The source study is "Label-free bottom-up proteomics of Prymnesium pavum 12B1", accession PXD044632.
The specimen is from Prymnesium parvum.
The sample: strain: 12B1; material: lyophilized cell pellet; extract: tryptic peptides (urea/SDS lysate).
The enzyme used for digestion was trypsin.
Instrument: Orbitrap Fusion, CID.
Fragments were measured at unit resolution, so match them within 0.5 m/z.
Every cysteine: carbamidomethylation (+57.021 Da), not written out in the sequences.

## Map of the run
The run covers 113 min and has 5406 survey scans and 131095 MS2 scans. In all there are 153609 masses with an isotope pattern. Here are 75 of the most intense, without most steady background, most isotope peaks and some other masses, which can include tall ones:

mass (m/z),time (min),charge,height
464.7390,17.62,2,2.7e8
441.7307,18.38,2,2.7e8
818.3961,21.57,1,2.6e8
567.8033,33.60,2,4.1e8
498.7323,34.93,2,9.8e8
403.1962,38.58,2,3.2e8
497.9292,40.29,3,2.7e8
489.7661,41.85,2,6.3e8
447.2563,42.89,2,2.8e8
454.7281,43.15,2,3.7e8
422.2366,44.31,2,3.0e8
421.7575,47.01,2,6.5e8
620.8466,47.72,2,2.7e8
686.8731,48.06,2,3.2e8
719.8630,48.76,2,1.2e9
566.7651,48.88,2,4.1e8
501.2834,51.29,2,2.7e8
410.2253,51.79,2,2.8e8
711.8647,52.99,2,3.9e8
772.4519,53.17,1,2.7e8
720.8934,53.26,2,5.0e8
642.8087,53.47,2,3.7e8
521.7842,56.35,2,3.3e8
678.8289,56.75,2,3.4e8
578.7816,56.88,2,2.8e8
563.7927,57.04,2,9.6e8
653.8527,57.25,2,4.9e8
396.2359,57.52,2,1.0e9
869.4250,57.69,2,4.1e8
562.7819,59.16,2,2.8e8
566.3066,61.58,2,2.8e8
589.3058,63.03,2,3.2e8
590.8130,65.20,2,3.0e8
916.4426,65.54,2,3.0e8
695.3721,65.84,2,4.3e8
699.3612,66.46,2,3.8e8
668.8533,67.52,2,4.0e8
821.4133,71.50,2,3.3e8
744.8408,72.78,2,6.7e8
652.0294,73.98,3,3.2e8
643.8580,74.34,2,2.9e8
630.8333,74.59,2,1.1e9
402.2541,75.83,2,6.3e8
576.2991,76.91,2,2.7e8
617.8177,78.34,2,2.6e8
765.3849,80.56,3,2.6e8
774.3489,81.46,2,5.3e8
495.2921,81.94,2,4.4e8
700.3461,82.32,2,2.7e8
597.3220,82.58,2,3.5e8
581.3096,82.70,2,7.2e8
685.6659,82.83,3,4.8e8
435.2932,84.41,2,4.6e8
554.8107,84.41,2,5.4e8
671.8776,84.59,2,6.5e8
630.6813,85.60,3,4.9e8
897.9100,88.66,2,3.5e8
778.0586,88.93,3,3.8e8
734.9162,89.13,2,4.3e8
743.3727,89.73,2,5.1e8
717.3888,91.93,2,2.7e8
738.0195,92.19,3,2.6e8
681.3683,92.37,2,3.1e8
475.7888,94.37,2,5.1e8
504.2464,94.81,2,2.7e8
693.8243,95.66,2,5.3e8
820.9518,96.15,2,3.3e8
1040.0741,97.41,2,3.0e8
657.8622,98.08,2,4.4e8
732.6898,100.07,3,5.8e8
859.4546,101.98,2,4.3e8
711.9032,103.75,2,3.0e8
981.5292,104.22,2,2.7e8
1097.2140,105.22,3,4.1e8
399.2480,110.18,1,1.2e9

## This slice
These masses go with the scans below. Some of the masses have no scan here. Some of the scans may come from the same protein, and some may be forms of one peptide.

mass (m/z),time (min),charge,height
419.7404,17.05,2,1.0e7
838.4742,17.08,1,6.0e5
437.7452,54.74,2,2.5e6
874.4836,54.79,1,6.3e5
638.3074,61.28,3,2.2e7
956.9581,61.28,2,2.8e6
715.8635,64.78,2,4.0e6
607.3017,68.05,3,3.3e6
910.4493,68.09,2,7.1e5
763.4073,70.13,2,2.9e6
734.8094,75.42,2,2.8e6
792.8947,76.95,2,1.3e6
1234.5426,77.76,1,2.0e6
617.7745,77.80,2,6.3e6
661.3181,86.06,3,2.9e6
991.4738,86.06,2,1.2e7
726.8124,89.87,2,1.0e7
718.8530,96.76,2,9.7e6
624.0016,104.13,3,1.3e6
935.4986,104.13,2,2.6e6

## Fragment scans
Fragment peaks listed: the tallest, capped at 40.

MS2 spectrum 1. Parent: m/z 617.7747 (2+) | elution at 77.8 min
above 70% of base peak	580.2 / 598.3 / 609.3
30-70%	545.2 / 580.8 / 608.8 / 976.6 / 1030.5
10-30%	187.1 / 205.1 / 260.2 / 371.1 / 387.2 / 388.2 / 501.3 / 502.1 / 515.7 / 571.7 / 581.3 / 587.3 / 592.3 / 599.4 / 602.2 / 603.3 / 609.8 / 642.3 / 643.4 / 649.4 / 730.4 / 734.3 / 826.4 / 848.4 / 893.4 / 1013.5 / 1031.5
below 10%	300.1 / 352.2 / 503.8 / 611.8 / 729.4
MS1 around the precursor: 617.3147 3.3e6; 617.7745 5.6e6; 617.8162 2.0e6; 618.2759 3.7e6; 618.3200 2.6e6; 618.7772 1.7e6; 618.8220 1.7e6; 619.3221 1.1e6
Peak identities: y2 (205.1) | y3 (352.2) | y7 (734.3) | y8 (848.4) | b2 (300.1) | b3 (387.2) | b4 (501.3) | b7 (826.4) | b9 (1030.5) | y2-H2O (187.1) | y6-H2O (602.2) | y6-NH3 (603.3) | b5-NH3 (598.3) | b9-NH3 (1013.5) | a5 (587.3) | p-H2O²⁺ (609.3) | b5-NH3+i (599.4) | b9+i (1031.5)
Leading candidate: WISNNPNGFEG [99%]

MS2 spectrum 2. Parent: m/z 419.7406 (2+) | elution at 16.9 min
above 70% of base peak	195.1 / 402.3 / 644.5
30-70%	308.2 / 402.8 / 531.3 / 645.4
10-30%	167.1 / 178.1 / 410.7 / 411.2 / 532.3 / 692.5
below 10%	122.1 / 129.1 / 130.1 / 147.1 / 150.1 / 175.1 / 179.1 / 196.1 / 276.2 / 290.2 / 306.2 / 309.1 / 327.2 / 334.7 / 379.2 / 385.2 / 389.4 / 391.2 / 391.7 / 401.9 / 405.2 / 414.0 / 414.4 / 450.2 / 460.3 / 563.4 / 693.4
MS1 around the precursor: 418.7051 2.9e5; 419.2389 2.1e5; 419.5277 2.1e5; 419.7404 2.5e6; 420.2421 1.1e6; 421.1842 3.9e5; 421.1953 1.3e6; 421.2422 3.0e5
Peak identities: y1 (147.1) | y2 (276.2) | y3 (389.4) | y4 (460.3) | y5 (531.3) | y6 (644.5) | b2 (195.1) | b3 (308.2) | b4 (379.2) | b5 (450.2) | b6 (563.4) | b7 (692.5) | y1-H2O (129.1) | b2-NH3 (178.1) | b3-H2O (290.2) | a2 (167.1) | p-H2O²⁺ (410.7) | y5+i (532.3) | y6+i (645.4) | b7+i (693.4)
Leading candidate: GHLAALEK [99%]

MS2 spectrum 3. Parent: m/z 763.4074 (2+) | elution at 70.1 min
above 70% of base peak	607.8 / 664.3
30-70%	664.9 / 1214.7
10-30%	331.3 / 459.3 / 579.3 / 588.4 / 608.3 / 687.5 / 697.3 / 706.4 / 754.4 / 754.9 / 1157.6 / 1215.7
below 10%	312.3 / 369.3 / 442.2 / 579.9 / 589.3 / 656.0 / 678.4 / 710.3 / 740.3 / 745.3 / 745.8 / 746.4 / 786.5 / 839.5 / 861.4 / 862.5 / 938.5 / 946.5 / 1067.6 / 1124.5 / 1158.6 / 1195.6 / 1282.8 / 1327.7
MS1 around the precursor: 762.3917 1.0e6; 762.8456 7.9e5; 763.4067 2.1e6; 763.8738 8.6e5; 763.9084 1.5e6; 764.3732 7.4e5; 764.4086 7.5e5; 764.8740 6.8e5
Peak identities: y3 (331.3) | y4 (459.3) | y5 (588.4) | y6 (687.5) | y7 (786.5) | y8 (946.5) | y10 (1157.6) | y10²⁺ (579.3) | y11 (1214.7) | y11²⁺ (607.8) | y12 (1327.7) | y12²⁺ (664.3) | b3 (312.3) | b4 (369.3) | b7 (740.3) | b8 (839.5) | b9 (938.5) | b10 (1067.6) | b11 (1195.6) | p-H2O²⁺ (754.4) | y5+i (589.3) | y10+i (1158.6) | y11+i (1215.7)
Leading candidate: VVIGPNCVVEQGVR [99%]

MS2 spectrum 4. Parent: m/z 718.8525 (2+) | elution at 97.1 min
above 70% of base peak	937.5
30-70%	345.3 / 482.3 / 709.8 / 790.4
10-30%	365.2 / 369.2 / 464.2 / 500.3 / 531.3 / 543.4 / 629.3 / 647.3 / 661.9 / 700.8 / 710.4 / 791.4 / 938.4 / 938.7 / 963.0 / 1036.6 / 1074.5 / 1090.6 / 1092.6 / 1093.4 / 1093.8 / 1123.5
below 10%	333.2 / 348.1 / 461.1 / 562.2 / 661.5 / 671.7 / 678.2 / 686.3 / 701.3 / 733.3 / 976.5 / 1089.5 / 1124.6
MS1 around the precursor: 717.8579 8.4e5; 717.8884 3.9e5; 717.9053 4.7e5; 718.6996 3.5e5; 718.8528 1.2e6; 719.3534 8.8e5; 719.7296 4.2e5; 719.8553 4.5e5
Peak identities: y3 (345.3) | y4 (531.3) | y6 (733.3) | y7 (790.4) | y8 (937.5) | y9 (1036.6) | y10 (1123.5) | y10²⁺ (562.2) | b5 (500.3) | b6 (647.3) | b10 (1092.6) | b5-H2O (482.3) | b7-H2O (686.3) | b10-H2O (1074.5) | b6-H2O or y5-NH3 (629.3) | p-H2O²⁺ (709.8) | y8+i (938.4) | y10+i (1124.6)
Leading candidate: EALSVFGSDWPTK [99%]

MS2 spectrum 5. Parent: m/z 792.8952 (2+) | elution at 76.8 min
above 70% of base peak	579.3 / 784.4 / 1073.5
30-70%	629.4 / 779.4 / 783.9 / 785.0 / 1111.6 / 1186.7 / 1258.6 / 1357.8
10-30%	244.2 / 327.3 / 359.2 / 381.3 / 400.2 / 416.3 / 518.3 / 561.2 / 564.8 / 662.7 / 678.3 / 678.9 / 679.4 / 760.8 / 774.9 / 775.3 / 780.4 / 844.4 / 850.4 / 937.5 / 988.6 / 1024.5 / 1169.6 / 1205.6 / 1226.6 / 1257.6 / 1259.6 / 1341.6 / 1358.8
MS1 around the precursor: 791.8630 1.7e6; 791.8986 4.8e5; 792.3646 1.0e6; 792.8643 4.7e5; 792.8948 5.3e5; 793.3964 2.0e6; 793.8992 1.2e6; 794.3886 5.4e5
Peak identities: y2 (244.2) | y3 (359.2) | y4 (416.3) | y5 (579.3) | y6 (678.3) | y7 (779.4) | y8 (850.4) | y9 (937.5) | y10 (1024.5) | y11 (1111.6) | y12 (1258.6) | y13 (1357.8) | y13²⁺ (679.4) | b3 (327.3) | b5 (561.2) | b11 (1169.6) | b12 (1226.6) | b13 (1341.6) | y7-H2O²⁺ (381.3) | b10-H2O (988.6) | p-H2O²⁺ (784.4) | y12+i (1259.6) | y13+i (1358.8)
Leading candidate: NIVFSSSATVYGDPK [99%]

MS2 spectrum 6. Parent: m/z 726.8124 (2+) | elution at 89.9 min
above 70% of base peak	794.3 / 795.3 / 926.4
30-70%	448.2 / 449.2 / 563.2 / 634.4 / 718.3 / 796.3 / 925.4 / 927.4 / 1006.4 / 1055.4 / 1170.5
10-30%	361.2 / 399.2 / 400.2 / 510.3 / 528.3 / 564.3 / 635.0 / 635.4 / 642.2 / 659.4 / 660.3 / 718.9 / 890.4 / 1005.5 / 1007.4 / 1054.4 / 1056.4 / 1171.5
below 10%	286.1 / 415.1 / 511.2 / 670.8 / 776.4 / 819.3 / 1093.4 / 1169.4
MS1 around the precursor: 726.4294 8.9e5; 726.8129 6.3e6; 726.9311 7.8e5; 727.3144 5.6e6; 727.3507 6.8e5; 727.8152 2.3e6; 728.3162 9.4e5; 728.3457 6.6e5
Peak identities: y2 (361.2) | y3 (448.2) | y4 (563.2) | y5 (634.4) | y6 (794.3) | y7 (925.4) | y8 (1054.4) | y9 (1169.4) | y11²⁺ (670.8) | b4 (399.2) | b5 (528.3) | b6 (659.4) | b7 (819.3) | b8 (890.4) | b9 (1005.5) | y6-H2O (776.4) | b5-H2O (510.3) | p-H2O²⁺ (718.3)
Leading candidate: LGLDEMCADSWR [99%]

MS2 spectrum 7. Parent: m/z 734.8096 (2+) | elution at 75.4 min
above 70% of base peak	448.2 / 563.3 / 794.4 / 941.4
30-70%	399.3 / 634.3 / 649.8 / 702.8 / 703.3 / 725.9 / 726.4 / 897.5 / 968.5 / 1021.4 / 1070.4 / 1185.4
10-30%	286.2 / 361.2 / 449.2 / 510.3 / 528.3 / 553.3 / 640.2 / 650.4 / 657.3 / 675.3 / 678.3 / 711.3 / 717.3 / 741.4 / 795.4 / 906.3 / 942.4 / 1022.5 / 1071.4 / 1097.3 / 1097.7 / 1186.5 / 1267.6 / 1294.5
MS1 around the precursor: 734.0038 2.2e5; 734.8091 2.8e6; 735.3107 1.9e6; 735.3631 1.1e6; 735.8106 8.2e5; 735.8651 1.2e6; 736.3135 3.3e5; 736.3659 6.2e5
Against scan 6, this peptide measures about 15.99 Da heavier. Shared peaks include scan 6's b4, b5, y2, y3, y4, y5 and y6. Shifted by that mass: that scan's b6 to 675.3, b8 to 906.3, b9 to 1021.4, y7 to 941.4, y8 to 1070.4.
Peak identities: y2 (361.2) | y3 (448.2) | y4 (563.3) | y5 (634.3) | y6 (794.4) | y7 (941.4) | y8 (1070.4) | y9 (1185.4) | y10²⁺ (649.8) | y11²⁺ (678.3) | b4 (399.3) | b5 (528.3) | b6 (675.3) | b8 (906.3) | b9 (1021.4) | b11 (1294.5) | b5-H2O (510.3) | b6-H2O (657.3) | p-H2O²⁺ (725.9) | y3+i (449.2) | y6+i (795.4) | y7+i (942.4) | b9+i (1022.5) | y8+i (1071.4) | y9+i (1186.5)
Leading candidate: LGLDEM[+15.9949]CADSWR [99%]

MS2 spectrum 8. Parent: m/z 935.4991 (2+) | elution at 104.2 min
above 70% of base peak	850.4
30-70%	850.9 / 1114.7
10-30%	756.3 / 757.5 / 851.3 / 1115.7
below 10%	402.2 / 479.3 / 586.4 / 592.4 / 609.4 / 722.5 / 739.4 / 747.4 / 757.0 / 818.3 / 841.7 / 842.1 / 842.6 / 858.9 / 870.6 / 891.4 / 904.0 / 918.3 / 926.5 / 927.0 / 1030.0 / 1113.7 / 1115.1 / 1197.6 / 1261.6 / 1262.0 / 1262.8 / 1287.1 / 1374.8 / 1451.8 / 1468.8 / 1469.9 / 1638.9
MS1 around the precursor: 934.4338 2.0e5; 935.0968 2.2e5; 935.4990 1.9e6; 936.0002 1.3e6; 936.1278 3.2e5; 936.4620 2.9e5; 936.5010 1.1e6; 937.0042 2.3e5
Peak identities: y4 (402.2) | y8 (870.6) | y10 (1114.7) | y11 (1261.6) | y12 (1374.8) | y15²⁺ (850.4) | b6 (609.4) | b7 (756.3) | b10 (1113.7) | b13 (1468.8) | b15 (1638.9) | b5-NH3 (479.3) | b6-NH3 (592.4) | b13-NH3 (1451.8) | b7-NH3 or y7-H2O (739.4) | p-H2O²⁺ (926.5) | b13+i (1469.9)
Leading candidate: GIPNNLM[+15.9949]PFIQQVAVGR [99%]

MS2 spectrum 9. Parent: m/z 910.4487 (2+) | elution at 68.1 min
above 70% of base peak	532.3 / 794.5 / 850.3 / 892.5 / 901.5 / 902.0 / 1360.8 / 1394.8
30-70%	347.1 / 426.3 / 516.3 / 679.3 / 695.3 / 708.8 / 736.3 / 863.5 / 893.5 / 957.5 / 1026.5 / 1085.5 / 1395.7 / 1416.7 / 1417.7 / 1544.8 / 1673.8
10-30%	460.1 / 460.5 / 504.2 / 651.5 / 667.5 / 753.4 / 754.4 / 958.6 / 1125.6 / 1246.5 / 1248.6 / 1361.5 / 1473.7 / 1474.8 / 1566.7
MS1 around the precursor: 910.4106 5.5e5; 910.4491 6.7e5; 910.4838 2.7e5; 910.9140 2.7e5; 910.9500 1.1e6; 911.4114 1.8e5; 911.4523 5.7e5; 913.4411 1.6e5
Peak identities: y3 (347.1) | y4 (460.1) | y8 (863.5) | y9 (1026.5) | y10 (1125.6) | y13 (1394.8) | y15 (1566.7) | b4 (426.3) | b7 (695.3) | b8 (794.5) | b9 (957.5) | b11 (1085.5) | b13 (1360.8) | b14 (1473.7) | b15 (1544.8) | b16 (1673.8) | a7 (667.5) | p-H2O²⁺ (901.5) | b9+i (958.6) | y13+i (1395.7) | b14+i (1474.8)
Leading candidate: RPGDVAVVYGACDLAEK [99%]

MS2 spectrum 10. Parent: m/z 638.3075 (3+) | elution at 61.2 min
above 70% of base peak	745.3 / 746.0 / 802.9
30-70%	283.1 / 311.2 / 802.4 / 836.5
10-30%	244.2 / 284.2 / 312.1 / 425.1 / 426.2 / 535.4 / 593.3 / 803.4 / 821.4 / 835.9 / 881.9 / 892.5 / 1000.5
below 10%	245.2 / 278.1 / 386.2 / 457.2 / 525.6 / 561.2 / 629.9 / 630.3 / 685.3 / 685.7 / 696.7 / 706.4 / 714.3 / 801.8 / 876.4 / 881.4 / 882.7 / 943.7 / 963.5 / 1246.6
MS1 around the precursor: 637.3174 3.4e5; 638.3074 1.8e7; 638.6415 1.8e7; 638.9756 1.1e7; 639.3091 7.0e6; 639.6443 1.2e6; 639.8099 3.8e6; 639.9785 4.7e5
Peak identities: y2 (244.2) | y14²⁺ (696.7) | y15²⁺ (745.3) | y16²⁺ (802.4) | b2 (311.2) | b3 (425.1) | b13²⁺ (685.3) | a2 (283.1) | a5 (593.3) | y16³⁺ or b10²⁺ (535.4)
Leading candidate: YFNPVGAHPSGQIGEDPK [90%]

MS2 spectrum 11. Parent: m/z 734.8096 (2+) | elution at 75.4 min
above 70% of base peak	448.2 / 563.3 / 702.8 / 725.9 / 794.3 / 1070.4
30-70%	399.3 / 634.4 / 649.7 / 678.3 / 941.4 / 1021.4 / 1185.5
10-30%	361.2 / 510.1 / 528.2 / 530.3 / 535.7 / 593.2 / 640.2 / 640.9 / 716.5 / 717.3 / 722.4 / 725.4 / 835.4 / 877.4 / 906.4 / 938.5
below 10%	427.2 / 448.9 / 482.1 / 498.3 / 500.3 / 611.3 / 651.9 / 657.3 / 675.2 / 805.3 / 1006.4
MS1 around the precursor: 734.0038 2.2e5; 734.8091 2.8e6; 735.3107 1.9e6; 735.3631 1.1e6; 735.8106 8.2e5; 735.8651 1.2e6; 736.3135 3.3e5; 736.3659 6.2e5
The same precursor as scan 7 and at about the same time. Shared peaks include that scan's y4, y5, y6, y7, y8, y9, y10²⁺ and y11²⁺.
Peak identities: y2 (361.2) | y3 (448.2) | y4 (563.3) | y5 (634.4) | y6 (794.3) | y7 (941.4) | y8 (1070.4) | y8²⁺ (535.7) | y9 (1185.5) | y9²⁺ (593.2) | y10²⁺ (649.7) | y11²⁺ (678.3) | b4 (399.3) | b5 (528.2) | b6 (675.2) | b7 (835.4) | b8 (906.4) | b9 (1021.4) | b6-H2O (657.3) | a5 (500.3) | p-H2O²⁺ (725.9)
Leading candidate: LGLDEM[+15.9949]CADSWR [99%]

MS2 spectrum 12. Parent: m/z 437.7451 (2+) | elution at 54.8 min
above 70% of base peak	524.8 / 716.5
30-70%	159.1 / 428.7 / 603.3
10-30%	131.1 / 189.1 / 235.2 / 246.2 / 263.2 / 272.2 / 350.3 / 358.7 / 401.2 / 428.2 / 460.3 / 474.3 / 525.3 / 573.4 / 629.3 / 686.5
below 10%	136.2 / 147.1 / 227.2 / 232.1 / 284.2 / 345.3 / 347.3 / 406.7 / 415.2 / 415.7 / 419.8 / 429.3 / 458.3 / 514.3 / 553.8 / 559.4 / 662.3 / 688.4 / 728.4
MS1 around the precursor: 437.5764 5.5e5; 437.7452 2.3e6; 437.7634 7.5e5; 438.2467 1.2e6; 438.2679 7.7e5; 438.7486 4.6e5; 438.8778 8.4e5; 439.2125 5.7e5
Peak identities: y1 (147.1) | y2 (246.2) | y4 (474.3) | y5 (603.3) | y6 (716.5) | y6²⁺ (358.7) | b2 (159.1) | b3 (272.2) | b4 (401.2) | b5 (514.3) | b6 (629.3) | b7 (728.4) | a2 (131.1) | p-H2O²⁺ (428.7)
Leading candidate: SALELDVK [99%]

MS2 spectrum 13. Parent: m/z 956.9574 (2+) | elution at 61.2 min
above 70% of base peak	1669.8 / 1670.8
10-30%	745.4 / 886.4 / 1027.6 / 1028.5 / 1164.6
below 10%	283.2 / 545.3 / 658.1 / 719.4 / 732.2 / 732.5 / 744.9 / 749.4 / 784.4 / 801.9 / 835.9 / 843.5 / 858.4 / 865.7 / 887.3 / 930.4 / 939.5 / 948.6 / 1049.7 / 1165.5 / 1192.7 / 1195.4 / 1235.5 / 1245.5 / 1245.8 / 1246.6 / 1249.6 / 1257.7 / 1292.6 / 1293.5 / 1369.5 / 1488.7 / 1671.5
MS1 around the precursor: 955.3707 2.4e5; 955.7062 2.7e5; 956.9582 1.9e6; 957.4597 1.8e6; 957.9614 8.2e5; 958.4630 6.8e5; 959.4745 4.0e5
Peak identities: y5 (545.3) | y8 (843.5) | y9 (930.4) | y10 (1027.6) | y11 (1164.6) | y13 (1292.6) | y15 (1488.7) | y15²⁺ (744.9) | y16²⁺ (801.9) | b7 (749.4) | b8 (886.4) | b16 (1669.8) | b7-NH3 (732.5) | a2 (283.2) | a8 (858.4) | b8+i (887.3) | y10+i (1028.5) | y11+i (1165.5) | y13+i (1293.5) | b16+i (1670.8)
Leading candidate: YFNPVGAHPSGQIGEDPK [99%]

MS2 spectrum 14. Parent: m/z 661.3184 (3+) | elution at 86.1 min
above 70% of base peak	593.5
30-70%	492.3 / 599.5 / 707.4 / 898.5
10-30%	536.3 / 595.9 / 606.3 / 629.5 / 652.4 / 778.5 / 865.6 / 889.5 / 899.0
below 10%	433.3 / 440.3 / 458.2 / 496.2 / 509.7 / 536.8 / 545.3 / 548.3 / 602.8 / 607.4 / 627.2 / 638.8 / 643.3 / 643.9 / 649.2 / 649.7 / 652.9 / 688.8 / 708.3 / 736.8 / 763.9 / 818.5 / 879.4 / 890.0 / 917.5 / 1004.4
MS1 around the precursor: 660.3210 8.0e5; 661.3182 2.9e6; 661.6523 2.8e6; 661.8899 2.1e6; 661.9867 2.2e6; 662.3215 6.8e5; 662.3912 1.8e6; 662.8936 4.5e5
Peak identities: y4 (492.3) | y5 (606.3) | y6 (707.4) | y7 (778.5) | y8 (879.4) | y8²⁺ (440.3) | y16²⁺ (898.5) | b9 (1004.4) | b11²⁺ (602.8) | b13²⁺ (688.8) | y16-H2O²⁺ (889.5) | b12-H2O²⁺ (629.5) | y5+i (607.4) | y6+i (708.3)
Leading candidate: SVPVDETFEVTATNPYGR [90%]

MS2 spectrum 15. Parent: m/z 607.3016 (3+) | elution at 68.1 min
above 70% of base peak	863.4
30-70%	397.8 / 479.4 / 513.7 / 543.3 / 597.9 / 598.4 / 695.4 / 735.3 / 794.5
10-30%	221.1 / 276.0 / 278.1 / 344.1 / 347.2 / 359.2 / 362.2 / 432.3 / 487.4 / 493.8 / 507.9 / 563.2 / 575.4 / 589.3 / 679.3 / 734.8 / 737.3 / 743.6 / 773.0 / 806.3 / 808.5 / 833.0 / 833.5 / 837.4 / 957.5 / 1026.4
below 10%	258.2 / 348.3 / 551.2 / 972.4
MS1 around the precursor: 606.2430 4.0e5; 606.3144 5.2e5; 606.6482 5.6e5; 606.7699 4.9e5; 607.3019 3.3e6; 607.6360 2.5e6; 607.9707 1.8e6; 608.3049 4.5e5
The same neutral mass as scan 9, at another charge and at about the same time. Recurring here: that scan's b7, b8, b9, y3, y8 and y9.
Peak identities: y2 (276.0) | y3 (347.2) | y5 (575.4) | y6 (735.3) | y7 (806.3) | y8 (863.4) | y8²⁺ (432.3) | y9 (1026.4) | y9²⁺ (513.7) | y10²⁺ (563.2) | b7 (695.4) | b8 (794.5) | b8²⁺ (397.8) | b9 (957.5) | b9²⁺ (479.4) | b10²⁺ (507.9) | b11²⁺ (543.3) | b14²⁺ (737.3) | b15²⁺ (773.0) | b16²⁺ (837.4) | y2-H2O (258.2)
Leading candidate: RPGDVAVVYGACDLAEK [99%]

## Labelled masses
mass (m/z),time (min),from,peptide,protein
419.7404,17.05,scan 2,GHLAALEK,UDP-glucose 4-epimerase (A0AB34IWI2)
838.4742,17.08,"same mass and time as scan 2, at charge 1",GHLAALEK,UDP-glucose 4-epimerase (A0AB34IWI2)
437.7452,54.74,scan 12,SALELDVK,Nucleotidyl transferase domain-containing protein (A0AB34ITQ4)
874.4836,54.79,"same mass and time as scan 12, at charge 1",SALELDVK,Nucleotidyl transferase domain-containing protein (A0AB34ITQ4)
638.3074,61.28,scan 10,YFNPVGAHPSGQIGEDPK,UDP-glucose 4-epimerase (A0AB34IWI2)
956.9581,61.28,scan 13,YFNPVGAHPSGQIGEDPK,UDP-glucose 4-epimerase (A0AB34IWI2)
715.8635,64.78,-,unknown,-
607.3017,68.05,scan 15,RPGDVAVVYGACDLAEK,UDP-glucose 4-epimerase (A0AB34IWI2)
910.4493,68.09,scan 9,RPGDVAVVYGACDLAEK,UDP-glucose 4-epimerase (A0AB34IWI2)
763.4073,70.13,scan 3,VVIGPNCVVEQGVR,Nucleotidyl transferase domain-containing protein (A0AB34ITQ4)
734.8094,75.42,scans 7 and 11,LGLDEM[+15.9949]CADSWR,UDP-glucose 4-epimerase (A0AB34IWI2)
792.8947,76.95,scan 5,NIVFSSSATVYGDPK,UDP-glucose 4-epimerase (A0AB34IWI2)
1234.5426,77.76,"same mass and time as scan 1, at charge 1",WISNNPNGFEG,UDP-glucose 4-epimerase (A0AB34IWI2)
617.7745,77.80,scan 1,WISNNPNGFEG,UDP-glucose 4-epimerase (A0AB34IWI2)
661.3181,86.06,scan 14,SVPVDETFEVTATNPYGR,UDP-glucose 4-epimerase (A0AB34IWI2)
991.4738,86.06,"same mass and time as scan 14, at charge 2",SVPVDETFEVTATNPYGR,UDP-glucose 4-epimerase (A0AB34IWI2)
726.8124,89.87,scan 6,LGLDEMCADSWR,UDP-glucose 4-epimerase (A0AB34IWI2)
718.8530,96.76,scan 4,EALSVFGSDWPTK,UDP-glucose 4-epimerase (A0AB34IWI2)
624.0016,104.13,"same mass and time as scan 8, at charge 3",GIPNNLM[+15.9949]PFIQQVAVGR,UDP-glucose 4-epimerase (A0AB34IWI2)
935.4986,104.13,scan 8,GIPNNLM[+15.9949]PFIQQVAVGR,UDP-glucose 4-epimerase (A0AB34IWI2)

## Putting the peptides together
- Scans 1, 2, 4, 5, 6, 7, 8, 9, 10, 11, 13, 14 and 15: 9 peptides of UDP-glucose 4-epimerase (AB1Y20_008199, A0AB34IWI2). These scans cover residues 122-154, 180-214, 216-228, 245-252, 295-311 and 319-341 of its 341 residues.
- Scans 3 and 12: 2 peptides of Nucleotidyl transferase domain-containing protein (AB1Y20_008607, A0AB34ITQ4). These scans cover residues 69-76 and 278-291 of its 365 residues.